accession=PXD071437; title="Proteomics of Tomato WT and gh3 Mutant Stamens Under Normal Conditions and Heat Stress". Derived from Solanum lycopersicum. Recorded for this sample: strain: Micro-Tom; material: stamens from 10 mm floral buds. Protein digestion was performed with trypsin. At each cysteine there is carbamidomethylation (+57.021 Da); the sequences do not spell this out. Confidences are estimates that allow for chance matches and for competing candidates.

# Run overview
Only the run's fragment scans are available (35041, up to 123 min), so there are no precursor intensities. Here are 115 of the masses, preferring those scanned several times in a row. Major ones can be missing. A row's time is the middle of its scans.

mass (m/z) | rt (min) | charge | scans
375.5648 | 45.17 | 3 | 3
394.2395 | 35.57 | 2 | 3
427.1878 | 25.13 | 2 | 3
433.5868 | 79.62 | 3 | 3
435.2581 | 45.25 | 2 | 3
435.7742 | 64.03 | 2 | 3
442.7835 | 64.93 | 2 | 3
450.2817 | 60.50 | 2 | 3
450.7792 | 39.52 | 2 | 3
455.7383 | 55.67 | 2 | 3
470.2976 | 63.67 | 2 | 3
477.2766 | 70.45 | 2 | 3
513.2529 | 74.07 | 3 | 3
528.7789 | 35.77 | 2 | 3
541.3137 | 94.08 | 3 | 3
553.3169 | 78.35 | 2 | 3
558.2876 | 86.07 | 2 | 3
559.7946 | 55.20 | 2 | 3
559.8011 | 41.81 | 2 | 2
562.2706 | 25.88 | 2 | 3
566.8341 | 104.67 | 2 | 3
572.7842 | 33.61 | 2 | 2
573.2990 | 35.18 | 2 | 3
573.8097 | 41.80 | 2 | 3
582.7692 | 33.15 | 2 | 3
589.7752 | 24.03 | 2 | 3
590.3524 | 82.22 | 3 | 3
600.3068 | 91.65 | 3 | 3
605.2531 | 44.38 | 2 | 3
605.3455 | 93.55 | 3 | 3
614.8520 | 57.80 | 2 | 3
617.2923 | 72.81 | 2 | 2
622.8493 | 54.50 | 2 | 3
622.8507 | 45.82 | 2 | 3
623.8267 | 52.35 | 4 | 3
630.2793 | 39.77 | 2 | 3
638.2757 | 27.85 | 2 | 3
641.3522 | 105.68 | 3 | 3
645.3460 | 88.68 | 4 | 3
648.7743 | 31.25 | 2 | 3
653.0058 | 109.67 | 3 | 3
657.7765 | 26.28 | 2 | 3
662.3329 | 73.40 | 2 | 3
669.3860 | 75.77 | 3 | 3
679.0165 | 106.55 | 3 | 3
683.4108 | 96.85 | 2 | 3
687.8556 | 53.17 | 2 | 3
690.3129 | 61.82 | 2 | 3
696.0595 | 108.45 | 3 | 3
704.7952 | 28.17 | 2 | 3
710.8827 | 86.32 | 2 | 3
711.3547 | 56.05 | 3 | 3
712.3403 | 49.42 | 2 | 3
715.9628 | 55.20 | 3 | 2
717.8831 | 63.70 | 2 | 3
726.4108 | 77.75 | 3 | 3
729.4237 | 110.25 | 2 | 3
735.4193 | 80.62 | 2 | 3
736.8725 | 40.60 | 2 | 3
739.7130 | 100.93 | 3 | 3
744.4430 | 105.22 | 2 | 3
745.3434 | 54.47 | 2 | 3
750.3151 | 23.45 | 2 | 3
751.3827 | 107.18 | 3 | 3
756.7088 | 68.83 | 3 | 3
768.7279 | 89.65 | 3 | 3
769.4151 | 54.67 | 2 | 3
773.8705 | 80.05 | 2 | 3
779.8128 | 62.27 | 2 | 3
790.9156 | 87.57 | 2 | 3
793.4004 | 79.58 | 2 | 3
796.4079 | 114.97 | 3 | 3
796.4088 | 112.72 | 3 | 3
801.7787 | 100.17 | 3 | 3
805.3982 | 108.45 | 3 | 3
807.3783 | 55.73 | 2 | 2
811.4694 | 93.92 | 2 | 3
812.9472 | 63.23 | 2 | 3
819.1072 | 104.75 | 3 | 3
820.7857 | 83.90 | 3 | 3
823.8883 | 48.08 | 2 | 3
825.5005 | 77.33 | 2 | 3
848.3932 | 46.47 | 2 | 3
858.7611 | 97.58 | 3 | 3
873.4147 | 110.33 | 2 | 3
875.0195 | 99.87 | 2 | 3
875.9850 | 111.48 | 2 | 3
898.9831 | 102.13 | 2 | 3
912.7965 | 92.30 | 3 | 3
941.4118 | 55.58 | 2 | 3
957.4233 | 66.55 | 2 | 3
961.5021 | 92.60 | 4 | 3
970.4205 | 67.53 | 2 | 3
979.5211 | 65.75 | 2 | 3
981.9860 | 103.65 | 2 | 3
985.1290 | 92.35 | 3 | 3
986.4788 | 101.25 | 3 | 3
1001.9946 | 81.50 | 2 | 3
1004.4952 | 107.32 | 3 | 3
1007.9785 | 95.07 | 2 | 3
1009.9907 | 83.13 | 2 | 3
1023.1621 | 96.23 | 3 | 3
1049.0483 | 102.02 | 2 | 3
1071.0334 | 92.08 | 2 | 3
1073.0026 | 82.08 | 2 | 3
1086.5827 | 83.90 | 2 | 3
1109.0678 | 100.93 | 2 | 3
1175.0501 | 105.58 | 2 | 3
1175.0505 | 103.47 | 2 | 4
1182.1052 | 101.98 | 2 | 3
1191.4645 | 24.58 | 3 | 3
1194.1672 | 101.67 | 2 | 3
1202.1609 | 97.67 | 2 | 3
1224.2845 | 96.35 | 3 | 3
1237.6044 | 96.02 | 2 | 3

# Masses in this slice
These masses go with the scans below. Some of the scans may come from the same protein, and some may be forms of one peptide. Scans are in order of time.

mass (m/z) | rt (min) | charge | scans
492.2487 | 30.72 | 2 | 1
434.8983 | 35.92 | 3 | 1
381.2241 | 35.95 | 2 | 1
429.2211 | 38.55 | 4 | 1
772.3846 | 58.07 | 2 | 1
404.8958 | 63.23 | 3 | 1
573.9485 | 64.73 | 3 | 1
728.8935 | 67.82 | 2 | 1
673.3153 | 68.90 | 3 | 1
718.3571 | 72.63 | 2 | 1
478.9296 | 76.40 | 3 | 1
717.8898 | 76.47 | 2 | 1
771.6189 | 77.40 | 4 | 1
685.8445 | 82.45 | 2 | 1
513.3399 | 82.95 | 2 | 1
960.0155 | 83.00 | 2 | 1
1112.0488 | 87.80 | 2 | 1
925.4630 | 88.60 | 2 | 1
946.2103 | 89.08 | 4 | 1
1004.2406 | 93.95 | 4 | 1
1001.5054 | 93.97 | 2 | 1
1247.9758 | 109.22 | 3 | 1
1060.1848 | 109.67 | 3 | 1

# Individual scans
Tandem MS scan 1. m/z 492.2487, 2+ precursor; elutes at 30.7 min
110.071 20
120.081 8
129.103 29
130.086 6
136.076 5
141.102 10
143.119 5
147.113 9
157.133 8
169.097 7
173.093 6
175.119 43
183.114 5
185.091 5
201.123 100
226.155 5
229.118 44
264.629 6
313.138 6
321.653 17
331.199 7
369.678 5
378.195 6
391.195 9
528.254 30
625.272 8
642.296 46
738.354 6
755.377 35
Marked peaks: 110.071 -> Imm-H, 175.119 -> y1, 201.123 -> a2, 229.118 -> b2, 264.629 -> y4++, 313.138 -> y5-NH3++, 321.653 -> y5++, 369.678 -> y6-NH3++, 378.195 -> y6++, 391.195 -> y3, 528.254 -> y4, 625.272 -> y5-NH3, 642.296 -> y5, 738.354 -> y6-NH3, 755.377 -> y6
Possible sequences: {"DLLNHTDR": "99%"}

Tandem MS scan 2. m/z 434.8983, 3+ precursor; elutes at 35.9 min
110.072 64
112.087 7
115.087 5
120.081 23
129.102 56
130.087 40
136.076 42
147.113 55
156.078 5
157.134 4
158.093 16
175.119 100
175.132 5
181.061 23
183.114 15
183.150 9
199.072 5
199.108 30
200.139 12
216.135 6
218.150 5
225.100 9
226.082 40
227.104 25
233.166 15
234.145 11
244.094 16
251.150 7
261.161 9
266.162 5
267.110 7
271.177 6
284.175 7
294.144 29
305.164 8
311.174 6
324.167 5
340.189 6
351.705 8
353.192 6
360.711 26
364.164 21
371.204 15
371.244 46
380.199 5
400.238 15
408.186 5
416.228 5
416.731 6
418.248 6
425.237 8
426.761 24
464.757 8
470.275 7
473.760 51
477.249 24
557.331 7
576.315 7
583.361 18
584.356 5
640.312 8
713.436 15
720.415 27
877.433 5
Marked peaks: 110.072 -> Imm-H, 129.102 -> y1-H2O, 130.087 -> y1-NH3, 147.113 -> y1, 226.082 -> b2-H2O, 244.094 -> b2, 266.162 -> y2-H2O, 284.175 -> y2, 324.167 -> internal VSH, 340.189 -> internal IPE, 351.705 -> y6-H2O++, 353.192 -> y3-H2O, 360.711 -> y6++, 364.164 -> internal PEH, 371.204 -> y3, 416.228 -> y7-H2O++, 425.237 -> y7++, 464.757 -> y8-H2O++, 470.275 -> y4, 473.760 -> y8++, 477.249 -> internal IPEH, 576.315 -> internal PEHLV, 583.361 -> y5, 720.415 -> y6
Possible sequences: {"ENIPEHLVSHK": "99%"}

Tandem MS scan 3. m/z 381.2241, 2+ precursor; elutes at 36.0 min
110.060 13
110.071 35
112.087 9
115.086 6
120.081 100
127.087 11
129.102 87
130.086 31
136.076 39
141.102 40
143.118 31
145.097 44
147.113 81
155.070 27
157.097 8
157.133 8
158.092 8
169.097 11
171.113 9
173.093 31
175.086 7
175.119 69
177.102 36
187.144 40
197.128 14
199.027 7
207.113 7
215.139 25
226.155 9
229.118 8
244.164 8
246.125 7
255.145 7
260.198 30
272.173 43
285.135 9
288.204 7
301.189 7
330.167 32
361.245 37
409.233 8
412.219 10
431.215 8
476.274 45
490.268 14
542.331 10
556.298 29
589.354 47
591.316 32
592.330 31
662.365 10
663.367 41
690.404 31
Marked peaks: 129.102 -> y1-H2O, 130.086 -> y1-NH3, 145.097 -> a2, 147.113 -> y1, 173.093 -> b2, 260.198 -> y2, 330.167 -> internal TLD, 361.245 -> y3, 431.215 -> internal TLDT, 476.274 -> y4, 589.354 -> y5, 690.404 -> y6
Possible sequences: {"ATLDTLK": "99%"}

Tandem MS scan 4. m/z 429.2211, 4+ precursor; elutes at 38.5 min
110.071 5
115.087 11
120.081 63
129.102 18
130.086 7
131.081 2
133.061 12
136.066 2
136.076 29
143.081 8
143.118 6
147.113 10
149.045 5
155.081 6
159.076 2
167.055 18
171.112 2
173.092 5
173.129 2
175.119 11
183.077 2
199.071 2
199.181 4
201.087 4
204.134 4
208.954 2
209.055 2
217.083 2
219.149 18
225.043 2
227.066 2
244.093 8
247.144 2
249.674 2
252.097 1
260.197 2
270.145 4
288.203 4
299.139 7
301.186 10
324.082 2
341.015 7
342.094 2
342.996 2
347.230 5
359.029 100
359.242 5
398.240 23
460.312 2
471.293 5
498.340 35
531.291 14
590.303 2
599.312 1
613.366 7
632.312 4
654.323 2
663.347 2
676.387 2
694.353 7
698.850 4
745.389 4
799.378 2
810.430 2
Marked peaks: 110.071 -> Imm-H, 120.081 -> Imm-F, 129.102 -> y1-H2O, 130.086 -> y1-NH3, 147.113 -> y1, 204.134 -> y2, 219.149 -> a2, 247.144 -> b2, 301.186 -> y3, 398.240 -> y4, 654.323 -> y11-H2O++, 698.850 -> y12++, 810.430 -> y7
Possible sequences: {"FVAAEEEKFHQPPGK": "99%"}

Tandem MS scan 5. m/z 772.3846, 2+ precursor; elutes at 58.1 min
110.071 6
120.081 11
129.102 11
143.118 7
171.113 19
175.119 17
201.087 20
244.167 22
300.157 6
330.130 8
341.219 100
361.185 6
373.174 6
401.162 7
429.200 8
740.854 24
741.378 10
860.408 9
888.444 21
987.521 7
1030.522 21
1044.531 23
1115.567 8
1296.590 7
Marked peaks: 120.081 -> Imm-F, 129.102 -> y1-H2O, 143.118 -> a2, 171.113 -> b2, 201.087 -> internal AE, 244.167 -> y2, 300.157 -> b3, 330.130 -> internal AEE, 341.219 -> y3, 361.185 -> internal GVFG, 429.200 -> b4, 741.378 -> y7, 860.408 -> b9, 888.444 -> y8, 987.521 -> y9, 1044.531 -> y10, 1115.567 -> y11
Possible sequences: {"VAEEAGVFGDEVPPK": "99%"}

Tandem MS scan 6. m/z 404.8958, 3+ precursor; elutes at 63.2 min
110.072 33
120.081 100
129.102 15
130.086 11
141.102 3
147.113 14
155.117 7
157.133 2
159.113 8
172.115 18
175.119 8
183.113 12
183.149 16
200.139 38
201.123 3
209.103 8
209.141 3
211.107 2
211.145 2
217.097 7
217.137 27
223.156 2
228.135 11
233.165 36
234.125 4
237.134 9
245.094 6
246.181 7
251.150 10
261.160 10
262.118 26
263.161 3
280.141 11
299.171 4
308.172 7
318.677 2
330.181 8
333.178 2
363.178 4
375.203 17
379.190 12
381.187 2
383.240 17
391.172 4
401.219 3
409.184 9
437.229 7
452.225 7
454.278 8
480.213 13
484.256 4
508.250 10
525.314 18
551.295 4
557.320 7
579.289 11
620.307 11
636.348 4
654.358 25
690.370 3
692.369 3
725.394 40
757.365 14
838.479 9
Marked peaks: 110.072 -> Imm-H, 120.081 -> Imm-F, 129.102 -> y1-H2O, 130.086 -> y1-NH3, 147.113 -> y1, 200.139 -> internal NL-CO, 209.103 -> internal AH, 209.141 -> internal HV-CO, 228.135 -> internal NL, 233.165 -> a2, 234.125 -> internal FN-CO, 237.134 -> internal HV, 246.181 -> y2, 261.160 -> b2, 262.118 -> internal FN, 263.161 -> y5++, 280.141 -> internal AAH, 299.171 -> internal NLA, 308.172 -> internal AHV, 318.677 -> y6-H2O++, 375.203 -> b3, 383.240 -> y3, 409.184 -> internal EAAH, 454.278 -> y4, 484.256 -> b9++, 525.314 -> y5, 636.348 -> y6-H2O, 654.358 -> y6, 725.394 -> y7, 838.479 -> y8
Possible sequences: {"LFNLAEAAHVK": "99%"}

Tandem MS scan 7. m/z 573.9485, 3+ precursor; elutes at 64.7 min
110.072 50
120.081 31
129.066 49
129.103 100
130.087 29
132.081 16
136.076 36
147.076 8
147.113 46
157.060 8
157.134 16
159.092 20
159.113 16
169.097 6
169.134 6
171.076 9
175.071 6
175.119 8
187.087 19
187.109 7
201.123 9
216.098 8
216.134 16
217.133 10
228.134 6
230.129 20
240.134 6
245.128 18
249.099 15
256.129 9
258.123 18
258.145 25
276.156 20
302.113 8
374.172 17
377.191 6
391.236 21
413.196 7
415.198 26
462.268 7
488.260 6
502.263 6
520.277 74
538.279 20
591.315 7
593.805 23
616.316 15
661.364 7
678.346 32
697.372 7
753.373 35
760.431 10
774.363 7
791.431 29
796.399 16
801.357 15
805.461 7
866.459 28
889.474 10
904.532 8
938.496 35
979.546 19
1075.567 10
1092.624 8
Marked peaks: 110.072 -> Imm-H, 120.081 -> Imm-F, 129.066 -> b2, 129.103 -> y1-H2O, 130.087 -> y1-NH3, 147.076 -> internal SS-CO, 147.113 -> y1, 157.060 -> internal SS-H2O, 159.113 -> internal SV-CO, 169.097 -> internal AP, 175.071 -> internal SS, 187.109 -> internal SV, 201.123 -> internal LS, 216.098 -> b3, 217.133 -> internal PF-CO, 245.128 -> internal PF, 256.129 -> internal SAP, 258.145 -> y2-H2O, 276.156 -> y2, 374.172 -> internal PFE, 413.196 -> internal QHF, 502.263 -> y4-H2O, 520.277 -> y4, 538.279 -> y9++, 591.315 -> y5, 593.805 -> y10-NH3++, 678.346 -> y6, 791.431 -> y7, 796.399 -> y14++, 938.496 -> y8, 1075.567 -> y9
Possible sequences: {"GASSVDQHFLSAPFEK": "99%"}

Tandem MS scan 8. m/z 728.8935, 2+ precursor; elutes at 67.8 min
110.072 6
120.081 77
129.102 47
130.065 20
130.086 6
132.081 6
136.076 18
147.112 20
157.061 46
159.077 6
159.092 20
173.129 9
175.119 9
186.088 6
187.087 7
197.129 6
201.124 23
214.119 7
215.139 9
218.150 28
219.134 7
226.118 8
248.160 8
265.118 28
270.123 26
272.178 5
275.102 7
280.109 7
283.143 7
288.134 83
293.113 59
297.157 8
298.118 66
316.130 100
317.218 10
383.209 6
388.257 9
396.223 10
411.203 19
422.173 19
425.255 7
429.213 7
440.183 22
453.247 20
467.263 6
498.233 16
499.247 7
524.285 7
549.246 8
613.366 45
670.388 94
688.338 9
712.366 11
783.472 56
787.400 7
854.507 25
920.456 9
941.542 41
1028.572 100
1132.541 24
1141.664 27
Marked peaks: 129.102 -> y1-H2O, 130.086 -> y1-NH3, 147.112 -> y1, 159.077 -> internal SA, 159.092 -> Imm-W, 201.124 -> y2-NH3, 218.150 -> y2, 226.118 -> internal PQ, 288.134 -> a2, 297.157 -> internal PQA, 298.118 -> b2-H2O, 316.130 -> b2, 317.218 -> y3, 388.257 -> y4, 396.223 -> internal LGPQ, 411.203 -> b3-H2O, 429.213 -> b3, 467.263 -> internal PQAVA, 498.233 -> b4-H2O, 613.366 -> y6, 670.388 -> y7, 783.472 -> y8, 787.400 -> b7, 854.507 -> y9, 941.542 -> y10, 1028.572 -> y11, 1141.664 -> y12
Possible sequences: {"EWISSALGPQAVAK": "99%"}

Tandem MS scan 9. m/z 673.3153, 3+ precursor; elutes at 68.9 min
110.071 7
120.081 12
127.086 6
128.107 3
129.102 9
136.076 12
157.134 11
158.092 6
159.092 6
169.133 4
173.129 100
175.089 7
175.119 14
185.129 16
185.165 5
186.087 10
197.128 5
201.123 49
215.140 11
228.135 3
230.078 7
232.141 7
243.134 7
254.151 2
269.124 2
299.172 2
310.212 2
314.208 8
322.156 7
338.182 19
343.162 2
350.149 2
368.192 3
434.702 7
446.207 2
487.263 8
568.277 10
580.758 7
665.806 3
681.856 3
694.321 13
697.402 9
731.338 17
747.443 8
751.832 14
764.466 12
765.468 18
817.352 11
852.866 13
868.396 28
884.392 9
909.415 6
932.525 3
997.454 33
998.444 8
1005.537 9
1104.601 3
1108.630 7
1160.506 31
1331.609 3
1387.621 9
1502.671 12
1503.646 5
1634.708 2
Marked peaks: 110.071 -> Imm-H, 136.076 -> Imm-Y, 157.134 -> internal IA-CO, 158.092 -> y1-NH3, 173.129 -> a2, 175.119 -> y1, 185.129 -> internal IA, 201.123 -> b2, 228.135 -> internal GGL, 230.078 -> internal DGG, 314.208 -> b3, 338.182 -> y2, 343.162 -> internal DGGL, 434.702 -> y6++, 568.277 -> y4, 580.758 -> y8++, 665.806 -> y10++, 694.321 -> y11++, 731.338 -> y5, 751.832 -> y12++, 817.352 -> y13++, 852.866 -> y14++, 868.396 -> y6, 909.415 -> y15++, 1160.506 -> y8, 1387.621 -> y11, 1502.671 -> y12
Possible sequences: {"TVIAMDGGLYEHYTEYR": "99%"}

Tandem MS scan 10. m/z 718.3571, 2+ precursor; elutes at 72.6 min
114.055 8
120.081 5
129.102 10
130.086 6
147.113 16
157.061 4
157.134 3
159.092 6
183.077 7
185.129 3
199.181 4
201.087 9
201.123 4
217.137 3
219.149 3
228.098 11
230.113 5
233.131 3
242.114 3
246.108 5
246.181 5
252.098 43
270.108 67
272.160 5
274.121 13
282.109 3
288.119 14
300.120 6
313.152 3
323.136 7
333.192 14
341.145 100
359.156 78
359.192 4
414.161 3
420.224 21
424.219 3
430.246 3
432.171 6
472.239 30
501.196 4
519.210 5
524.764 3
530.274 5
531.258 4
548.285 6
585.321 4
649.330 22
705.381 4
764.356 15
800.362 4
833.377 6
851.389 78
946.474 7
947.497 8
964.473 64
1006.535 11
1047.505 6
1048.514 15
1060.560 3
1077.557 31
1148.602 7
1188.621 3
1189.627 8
Marked peaks: 114.055 -> b1, 129.102 -> y1-H2O, 130.086 -> y1-NH3, 147.113 -> y1, 157.134 -> internal AL-CO, 159.092 -> Imm-W, 183.077 -> b2-H2O, 185.129 -> internal AL, 201.087 -> b2, 201.123 -> internal IS, 228.098 -> internal SSA-H2O, 230.113 -> internal TQ, 246.108 -> internal SSA, 270.108 -> b3-H2O, 272.160 -> internal SAL, 274.121 -> internal SW, 288.119 -> b3, 333.192 -> y2, 341.145 -> b4-H2O, 359.156 -> b4, 359.192 -> internal SSAL, 420.224 -> y3, 432.171 -> internal SDTQ, 472.239 -> b5, 530.274 -> y4-H2O, 531.258 -> y4-NH3, 548.285 -> y4, 585.321 -> b6, 649.330 -> y5, 764.356 -> y6, 833.377 -> y7-H2O, 851.389 -> y7, 964.473 -> y8, 1077.557 -> y9, 1148.602 -> y10
Possible sequences: {"[Acetyl]-ASSALISDTQSWK": "99%"}

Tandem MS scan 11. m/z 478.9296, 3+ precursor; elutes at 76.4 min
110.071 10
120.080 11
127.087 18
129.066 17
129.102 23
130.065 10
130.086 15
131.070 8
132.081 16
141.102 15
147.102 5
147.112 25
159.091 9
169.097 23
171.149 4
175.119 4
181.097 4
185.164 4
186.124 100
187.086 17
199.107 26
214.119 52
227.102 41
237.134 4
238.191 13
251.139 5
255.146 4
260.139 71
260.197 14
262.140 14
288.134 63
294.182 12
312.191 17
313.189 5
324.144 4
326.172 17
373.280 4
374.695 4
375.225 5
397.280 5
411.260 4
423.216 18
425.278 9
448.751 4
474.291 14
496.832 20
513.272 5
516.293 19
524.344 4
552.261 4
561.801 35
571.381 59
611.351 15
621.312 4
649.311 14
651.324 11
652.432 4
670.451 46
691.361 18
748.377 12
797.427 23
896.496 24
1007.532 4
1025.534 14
Marked peaks: 110.071 -> Imm-H, 129.102 -> y1-H2O, 130.086 -> y1-NH3, 147.112 -> y1, 159.091 -> Imm-W, 186.124 -> a2, 214.119 -> b2, 262.140 -> y2, 313.189 -> b3, 326.172 -> internal VPE, 375.225 -> y3, 423.216 -> internal VWH, 448.751 -> y7++, 474.291 -> y4, 513.272 -> y8++, 561.801 -> y9++, 611.351 -> y5, 649.311 -> internal PEVWH, 748.377 -> internal PEVWHV, 797.427 -> y6, 896.496 -> y7, 1007.532 -> y8-H2O, 1025.534 -> y8
Possible sequences: {"NVVPEVWHVLDK": "99%"}

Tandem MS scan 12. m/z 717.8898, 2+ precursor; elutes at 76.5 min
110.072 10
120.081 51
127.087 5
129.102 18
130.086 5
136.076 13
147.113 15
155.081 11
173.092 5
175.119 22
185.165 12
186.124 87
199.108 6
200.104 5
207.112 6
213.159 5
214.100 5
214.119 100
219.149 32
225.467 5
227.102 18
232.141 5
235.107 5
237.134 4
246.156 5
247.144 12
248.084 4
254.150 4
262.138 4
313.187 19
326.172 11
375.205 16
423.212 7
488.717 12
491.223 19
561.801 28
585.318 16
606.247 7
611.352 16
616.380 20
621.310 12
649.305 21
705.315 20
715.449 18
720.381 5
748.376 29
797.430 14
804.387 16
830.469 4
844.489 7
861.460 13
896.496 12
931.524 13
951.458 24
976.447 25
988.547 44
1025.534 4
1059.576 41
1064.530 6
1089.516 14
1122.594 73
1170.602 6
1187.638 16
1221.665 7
Same neutral mass as scan 11, at another charge and at about the same time. Shared peaks include that scan's b3, y1, y2, y5, y6, y7, y8 and y9++.
Marked peaks: 110.072 -> Imm-H, 129.102 -> y1-H2O, 130.086 -> y1-NH3, 147.113 -> y1, 186.124 -> a2, 214.119 -> b2, 262.138 -> y2, 313.187 -> b3, 326.172 -> internal VPE, 423.212 -> internal VWH, 561.801 -> y9++, 611.352 -> y5, 649.305 -> internal PEVWH, 748.376 -> internal PEVWHV, 797.430 -> y6, 896.496 -> y7, 1025.534 -> y8, 1122.594 -> y9, 1221.665 -> y10
Possible sequences: {"NVVPEVWHVLDK": "99%"}

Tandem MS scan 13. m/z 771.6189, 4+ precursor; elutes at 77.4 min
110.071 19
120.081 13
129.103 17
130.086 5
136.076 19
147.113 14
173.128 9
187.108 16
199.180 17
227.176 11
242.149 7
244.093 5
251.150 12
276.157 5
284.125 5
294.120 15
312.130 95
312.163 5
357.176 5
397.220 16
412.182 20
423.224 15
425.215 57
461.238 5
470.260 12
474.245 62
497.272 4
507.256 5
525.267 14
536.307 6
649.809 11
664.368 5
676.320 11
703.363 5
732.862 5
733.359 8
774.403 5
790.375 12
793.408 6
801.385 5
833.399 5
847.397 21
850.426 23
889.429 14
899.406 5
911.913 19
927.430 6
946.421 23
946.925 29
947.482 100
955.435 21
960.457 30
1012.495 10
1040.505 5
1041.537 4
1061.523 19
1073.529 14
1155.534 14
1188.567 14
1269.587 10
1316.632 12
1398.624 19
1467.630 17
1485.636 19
Marked peaks: 110.071 -> Imm-H, 120.081 -> Imm-F, 129.103 -> y1-H2O, 130.086 -> y1-NH3, 136.076 -> Imm-Y, 147.113 -> y1, 242.149 -> internal QI, 244.093 -> internal NE, 251.150 -> internal HL, 276.157 -> y2, 284.125 -> internal PGE, 294.120 -> b3-H2O, 312.130 -> b3, 397.220 -> a4, 412.182 -> internal PGEQ, 423.224 -> y3, 425.215 -> b4, 474.245 -> y8++, 525.267 -> internal PGEQI, 536.307 -> y4, 664.368 -> y5, 676.320 -> b12++, 732.862 -> b13++, 733.359 -> b13++ isotope, 790.375 -> b14++, 793.408 -> y6, 801.385 -> y14-H2O++, 833.399 -> y7-NH3, 847.397 -> b15++, 850.426 -> y7, 911.913 -> b16++, 946.421 -> b17-H2O++, 946.925 -> b17-NH3++, 947.482 -> y8, 955.435 -> b17++, 1061.523 -> y9
Possible sequences: {"SSHLPLTEYDHALDNESLNPGEQIFEK": "99%"}

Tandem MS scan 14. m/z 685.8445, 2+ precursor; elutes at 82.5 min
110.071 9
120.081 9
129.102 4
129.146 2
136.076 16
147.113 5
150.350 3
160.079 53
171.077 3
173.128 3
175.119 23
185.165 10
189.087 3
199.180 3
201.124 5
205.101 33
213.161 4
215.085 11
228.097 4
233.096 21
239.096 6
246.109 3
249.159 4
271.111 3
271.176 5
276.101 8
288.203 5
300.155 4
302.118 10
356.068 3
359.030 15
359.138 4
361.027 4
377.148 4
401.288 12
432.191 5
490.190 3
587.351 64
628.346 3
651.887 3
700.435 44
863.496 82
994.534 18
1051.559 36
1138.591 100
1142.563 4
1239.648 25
Marked peaks: 136.076 -> Imm-Y, 171.077 -> internal TS-H2O, 175.119 -> y1, 189.087 -> internal TS, 205.101 -> a2, 215.085 -> b2-H2O, 228.097 -> internal TSG-H2O, 233.096 -> b2, 246.109 -> internal TSG, 271.176 -> y2-NH3, 276.101 -> internal SGM, 288.203 -> y2, 300.155 -> internal LGE, 302.118 -> b3-H2O, 359.138 -> b4-H2O, 377.148 -> b4, 401.288 -> y3, 587.351 -> y5, 700.435 -> y6, 863.496 -> y7, 994.534 -> y8, 1051.559 -> y9, 1138.591 -> y10, 1239.648 -> y11
Possible sequences: {"MTSGMYLGEILR": "99%"}

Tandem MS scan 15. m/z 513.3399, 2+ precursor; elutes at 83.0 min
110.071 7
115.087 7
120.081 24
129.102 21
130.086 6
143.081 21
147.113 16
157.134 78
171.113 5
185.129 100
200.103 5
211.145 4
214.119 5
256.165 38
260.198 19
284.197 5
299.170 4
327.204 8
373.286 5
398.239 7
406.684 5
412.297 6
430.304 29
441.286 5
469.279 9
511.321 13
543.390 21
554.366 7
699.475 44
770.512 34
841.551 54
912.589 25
Marked peaks: 115.087 -> internal AA-CO, 129.102 -> y1-H2O, 130.086 -> y1-NH3, 143.081 -> internal AA, 147.113 -> y1, 157.134 -> a2, 171.113 -> internal LG, 185.129 -> b2, 200.103 -> internal AAG, 214.119 -> internal AAA, 256.165 -> b3, 260.198 -> y2, 284.197 -> internal LGI, 299.170 -> internal AAGV, 327.204 -> b4, 373.286 -> y3, 430.304 -> y4, 543.390 -> y5, 699.475 -> y7, 770.512 -> y8, 841.551 -> y9, 912.589 -> y10
Possible sequences: {"LAAAGVLGILK": "99%"}

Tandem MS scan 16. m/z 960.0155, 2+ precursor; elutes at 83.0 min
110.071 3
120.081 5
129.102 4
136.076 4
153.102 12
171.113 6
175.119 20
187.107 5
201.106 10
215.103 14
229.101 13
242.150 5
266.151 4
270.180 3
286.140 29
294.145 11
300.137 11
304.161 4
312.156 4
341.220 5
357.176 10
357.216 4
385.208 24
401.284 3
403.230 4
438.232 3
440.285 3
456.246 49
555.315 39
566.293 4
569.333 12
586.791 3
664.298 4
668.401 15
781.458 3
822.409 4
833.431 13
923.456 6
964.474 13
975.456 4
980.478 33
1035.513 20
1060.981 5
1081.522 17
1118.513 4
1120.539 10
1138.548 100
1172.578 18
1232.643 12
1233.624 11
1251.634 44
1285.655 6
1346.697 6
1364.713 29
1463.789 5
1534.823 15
Marked peaks: 136.076 -> Imm-Y, 171.113 -> internal VA, 175.119 -> y1, 187.107 -> a2, 215.103 -> b2, 242.150 -> internal AVA, 270.180 -> internal VAV, 286.140 -> b3, 304.161 -> y2, 341.220 -> internal VAVA, 357.216 -> a4, 385.208 -> b4, 403.230 -> y3, 438.232 -> b5-H2O, 456.246 -> b5, 555.315 -> b6, 566.293 -> y4, 668.401 -> b7, 822.409 -> y7, 923.456 -> y8, 980.478 -> y9, 1081.522 -> y10, 1120.539 -> y11-H2O, 1138.548 -> y11, 1233.624 -> y12-H2O, 1251.634 -> y12, 1346.697 -> y13-H2O, 1364.713 -> y13, 1463.789 -> y14, 1534.823 -> y15
Possible sequences: {"DVAVAVILGTGTNAAYVER": "99%"}

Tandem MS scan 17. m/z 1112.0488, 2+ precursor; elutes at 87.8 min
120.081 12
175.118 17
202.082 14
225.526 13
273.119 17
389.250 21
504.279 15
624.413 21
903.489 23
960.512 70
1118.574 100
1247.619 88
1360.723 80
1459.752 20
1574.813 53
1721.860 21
Marked peaks: 120.081 -> Imm-F, 175.118 -> y1, 202.082 -> b2, 273.119 -> b3, 389.250 -> y3, 504.279 -> y4, 903.489 -> y8, 960.512 -> y9, 1118.574 -> y11, 1247.619 -> y12, 1360.723 -> y13, 1459.752 -> y14, 1574.813 -> y15, 1721.860 -> y16
Possible sequences: {"SNAQTFDVLESAGSNVVDTIR": "99%"}

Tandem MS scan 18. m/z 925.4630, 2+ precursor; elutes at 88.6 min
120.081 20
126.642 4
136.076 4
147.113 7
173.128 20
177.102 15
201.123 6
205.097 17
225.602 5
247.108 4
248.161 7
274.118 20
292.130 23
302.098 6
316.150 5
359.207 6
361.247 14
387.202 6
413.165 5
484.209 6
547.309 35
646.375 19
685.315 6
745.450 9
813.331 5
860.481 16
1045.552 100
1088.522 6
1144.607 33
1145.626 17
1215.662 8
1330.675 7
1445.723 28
Marked peaks: 120.081 -> Imm-F, 147.113 -> y1, 173.128 -> internal SI-CO, 177.102 -> a2, 201.123 -> internal SI, 205.097 -> b2, 248.161 -> y2, 274.118 -> b3-H2O, 292.130 -> b3, 302.098 -> internal DDA, 316.150 -> internal SID, 361.247 -> y3, 387.202 -> b4-H2O, 547.309 -> y5, 646.375 -> y6, 745.450 -> y7, 860.481 -> y8, 1045.552 -> y10, 1144.607 -> y11, 1215.662 -> y12, 1330.675 -> y13, 1445.723 -> y14
Possible sequences: {"GFSIDDAVGQDVVGELTK": "99%"}

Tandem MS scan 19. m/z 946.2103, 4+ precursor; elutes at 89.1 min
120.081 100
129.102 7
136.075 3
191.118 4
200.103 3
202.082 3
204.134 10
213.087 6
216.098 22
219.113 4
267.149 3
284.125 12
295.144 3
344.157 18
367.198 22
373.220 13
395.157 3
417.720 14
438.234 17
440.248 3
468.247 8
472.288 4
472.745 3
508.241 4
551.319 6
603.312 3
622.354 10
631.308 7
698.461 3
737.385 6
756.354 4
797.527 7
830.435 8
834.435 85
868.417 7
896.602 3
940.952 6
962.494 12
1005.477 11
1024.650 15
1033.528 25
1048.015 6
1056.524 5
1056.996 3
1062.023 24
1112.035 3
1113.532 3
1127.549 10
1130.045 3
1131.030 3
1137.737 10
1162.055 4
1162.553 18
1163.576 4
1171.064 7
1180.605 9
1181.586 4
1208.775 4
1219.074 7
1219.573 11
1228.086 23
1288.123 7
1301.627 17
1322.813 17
Marked peaks: 120.081 -> Imm-F, 129.102 -> y1-H2O, 136.075 -> Imm-Y, 191.118 -> internal FA-CO, 200.103 -> internal AQ, 202.082 -> internal SN, 204.134 -> y2, 213.087 -> internal PD, 216.098 -> b2, 219.113 -> internal FA, 267.149 -> internal FF-CO, 284.125 -> internal PDA, 295.144 -> internal FF, 344.157 -> b3, 367.198 -> y3, 417.720 -> y8++, 438.234 -> y4, 468.247 -> internal PDALA, 472.745 -> y9-H2O++, 551.319 -> y5, 622.354 -> y6, 631.308 -> internal PDALAY, 737.385 -> y7, 756.354 -> y14-NH3++, 830.435 -> b7, 834.435 -> y8, 940.952 -> b16++, 962.494 -> y9, 1005.477 -> b17++, 1033.528 -> y10, 1056.524 -> b9-NH3, 1062.023 -> b18++, 1127.549 -> b19++, 1162.055 -> b20-H2O++, 1162.553 -> b20-NH3++, 1163.576 -> y11-NH3, 1171.064 -> b20++, 1180.605 -> y11, 1219.074 -> b21-H2O++, 1219.573 -> b21-NH3++, 1228.086 -> b21++, 1301.627 -> b22++
Possible sequences: {"SQQPIYLKDEVVNNHDELMSNFFAQPDALAYGK": "99%"}

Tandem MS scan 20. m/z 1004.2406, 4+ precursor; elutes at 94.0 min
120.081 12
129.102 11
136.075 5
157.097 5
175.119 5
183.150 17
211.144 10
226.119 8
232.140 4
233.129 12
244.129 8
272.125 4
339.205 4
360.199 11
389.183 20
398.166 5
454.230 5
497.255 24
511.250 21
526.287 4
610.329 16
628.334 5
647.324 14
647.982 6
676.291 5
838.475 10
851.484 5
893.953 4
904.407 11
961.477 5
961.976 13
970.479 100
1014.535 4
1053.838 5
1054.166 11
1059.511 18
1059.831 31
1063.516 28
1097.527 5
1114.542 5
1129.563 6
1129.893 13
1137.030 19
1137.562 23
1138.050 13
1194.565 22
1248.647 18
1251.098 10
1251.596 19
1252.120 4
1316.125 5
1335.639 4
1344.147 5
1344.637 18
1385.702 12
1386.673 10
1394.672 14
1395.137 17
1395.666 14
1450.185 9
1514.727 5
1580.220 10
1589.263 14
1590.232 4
Marked peaks: 120.081 -> Imm-F, 129.102 -> a2, 136.075 -> Imm-Y, 157.097 -> b2, 175.119 -> y1, 183.150 -> internal PL-CO, 211.144 -> internal PL, 226.119 -> b3-H2O, 232.140 -> y2, 244.129 -> b3, 272.125 -> internal DGV, 339.205 -> b4-H2O, 360.199 -> y3, 389.183 -> internal PYQ, 454.230 -> b5-H2O, 497.255 -> y4, 511.250 -> b6-H2O, 610.329 -> b7-H2O, 628.334 -> b7, 647.324 -> y17+++, 676.291 -> internal PYQTGE, 838.475 -> b9, 851.484 -> y7, 961.477 -> y17-H2O++, 961.976 -> y17-NH3++, 970.479 -> y17++, 1014.535 -> y8, 1059.511 -> y28+++, 1063.516 -> y19++, 1129.563 -> y30+++, 1129.893 -> y30+++ isotope, 1137.030 -> y20++, 1194.565 -> y21++, 1248.647 -> y10, 1251.098 -> y22++, 1251.596 -> y22++ isotope, 1335.639 -> y24-NH3++, 1344.147 -> y24++, 1385.702 -> y11, 1394.672 -> y25++, 1450.185 -> y26-NH3++, 1580.220 -> y28-NH3++
Possible sequences: {"GVSIDGVPLPYQTGEIDFGEPGTNGQHSFYQLIHQGR": "99%"}

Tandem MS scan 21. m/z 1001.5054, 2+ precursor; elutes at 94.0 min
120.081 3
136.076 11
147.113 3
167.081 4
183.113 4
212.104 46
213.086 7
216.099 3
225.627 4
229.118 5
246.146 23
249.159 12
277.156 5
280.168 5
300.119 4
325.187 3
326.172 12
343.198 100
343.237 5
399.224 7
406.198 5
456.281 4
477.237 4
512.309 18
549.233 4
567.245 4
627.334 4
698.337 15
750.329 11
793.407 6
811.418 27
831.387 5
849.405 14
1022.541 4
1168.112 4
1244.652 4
Marked peaks: 136.076 -> Imm-Y, 212.104 -> internal PN, 213.086 -> internal DP, 229.118 -> y2-NH3, 246.146 -> y2, 249.159 -> a2, 277.156 -> b2, 300.119 -> internal PSD, 325.187 -> y3-H2O, 326.172 -> y3-NH3, 343.198 -> y3, 399.224 -> internal PSTL, 406.198 -> b3, 456.281 -> y4, 477.237 -> b4, 512.309 -> internal PSTLL, 750.329 -> b7, 831.387 -> b8-H2O, 849.405 -> b8
Possible sequences: {"YLEASADVPSDPSTLLPNI": "90%"}

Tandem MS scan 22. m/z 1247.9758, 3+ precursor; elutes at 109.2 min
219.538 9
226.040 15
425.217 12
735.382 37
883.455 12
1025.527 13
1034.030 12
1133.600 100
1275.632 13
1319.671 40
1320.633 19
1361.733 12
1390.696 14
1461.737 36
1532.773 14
Marked peaks: 425.217 -> y3, 735.382 -> y6, 883.455 -> b18-NH3++, 1025.527 -> b22-NH3++, 1133.600 -> y10, 1319.671 -> y12, 1390.696 -> y13, 1461.737 -> y14, 1532.773 -> y15
Possible sequences: {"KQPTALDLADSNLATATAAAAAAAAAAADPISTPNVSYR selected as M+1": "60%"}

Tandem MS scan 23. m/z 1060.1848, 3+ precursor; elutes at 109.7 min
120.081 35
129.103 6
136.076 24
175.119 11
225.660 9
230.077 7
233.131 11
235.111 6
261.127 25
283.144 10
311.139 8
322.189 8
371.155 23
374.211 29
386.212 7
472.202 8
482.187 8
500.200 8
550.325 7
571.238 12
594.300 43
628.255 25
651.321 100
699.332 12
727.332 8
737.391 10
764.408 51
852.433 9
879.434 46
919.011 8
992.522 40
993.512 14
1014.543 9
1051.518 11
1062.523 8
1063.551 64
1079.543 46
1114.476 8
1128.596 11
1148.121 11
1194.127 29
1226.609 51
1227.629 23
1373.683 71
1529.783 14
Marked peaks: 120.081 -> Imm-F, 136.076 -> Imm-Y, 175.119 -> y1, 230.077 -> internal DN, 233.131 -> a2, 261.127 -> b2, 283.144 -> internal FY-CO, 311.139 -> internal FY, 322.189 -> y2, 371.155 -> internal PTGD, 374.211 -> b3, 500.200 -> internal PTGDE, 571.238 -> internal PTGDEA, 594.300 -> y5, 651.321 -> y6, 737.391 -> b6, 764.408 -> y7, 879.434 -> y8, 992.522 -> y9, 1062.523 -> b9-NH3, 1063.551 -> y10, 1079.543 -> b9, 1226.609 -> y11, 1373.683 -> y12, 1529.783 -> y14
Possible sequences: {"M[Oxidation]LITYVDNLPTGDEAGVFYALDLGGTNFR": "99%"}

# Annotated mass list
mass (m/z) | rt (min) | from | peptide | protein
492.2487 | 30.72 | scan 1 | DLLNHTDR | GPI
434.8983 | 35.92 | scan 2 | ENIPEHLVSHK | GPI
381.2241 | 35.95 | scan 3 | ATLDTLK | GPI
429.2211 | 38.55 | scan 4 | FVAAEEEKFHQPPGK | hxk1
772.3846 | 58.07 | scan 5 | VAEEAGVFGDEVPPK | hxk1
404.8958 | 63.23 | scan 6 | LFNLAEAAHVK | GPI
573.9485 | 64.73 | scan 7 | GASSVDQHFLSAPFEK | GPI
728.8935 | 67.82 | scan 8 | EWISSALGPQAVAK | GPI
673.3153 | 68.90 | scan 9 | TVIAMDGGLYEHYTEYR | hxk1
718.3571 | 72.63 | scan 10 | [Acetyl]-ASSALISDTQSWK | GPI
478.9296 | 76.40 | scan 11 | NVVPEVWHVLDK | GPI
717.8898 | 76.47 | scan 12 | NVVPEVWHVLDK | GPI
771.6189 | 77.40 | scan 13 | SSHLPLTEYDHALDNESLNPGEQIFEK | hxk1
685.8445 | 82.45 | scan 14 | MTSGMYLGEILR | hxk1
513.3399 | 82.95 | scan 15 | LAAAGVLGILK | hxk1
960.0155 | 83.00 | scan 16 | DVAVAVILGTGTNAAYVER | hxk1
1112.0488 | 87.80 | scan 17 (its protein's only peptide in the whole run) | SNAQTFDVLESAGSNVVDTIR | SUN domain-containing protein (A0A3Q7EN03) (rests on one peptide)
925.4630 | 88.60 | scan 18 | GFSIDDAVGQDVVGELTK | hxk1
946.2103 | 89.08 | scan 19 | SQQPIYLKDEVVNNHDELMSNFFAQPDALAYGK | GPI
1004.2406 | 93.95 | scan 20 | GVSIDGVPLPYQTGEIDFGEPGTNGQHSFYQLIHQGR | GPI
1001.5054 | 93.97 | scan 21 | YLEASADVPSDPSTLLPNI | GPI
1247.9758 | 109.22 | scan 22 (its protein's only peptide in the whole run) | KQPTALDLADSNLATATAAAAAAAAAAADPISTPNVSYR selected as M+1 (uncertain) | SUN domain-containing protein (A0A3Q7EN03), if the peptide is right (rests on one peptide)
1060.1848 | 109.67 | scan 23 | M[Oxidation]LITYVDNLPTGDEAGVFYALDLGGTNFR | hxk1

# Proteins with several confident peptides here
- Scans 1, 2, 3, 6, 7, 8, 10, 11, 12, 19, 20 and 21: 11 peptides of Glucose-6-phosphate isomerase (GPI, Q1PCD2). These scans cover residues 2-14, 30-37, 57-63, 65-75, 114-125, 229-242, 301-316, 365-401, 413-445, 453-463 and 550-568 of its 568 residues.
- Scans 4, 5, 9, 13, 14, 15, 16, 18 and 23: 9 peptides of Phosphotransferase (hxk1, Q8H0Q2). These scans cover residues 80-108, 154-168, 196-213, 244-262, 290-328, 334-348, 409-419 and 434-450 of its 498 residues.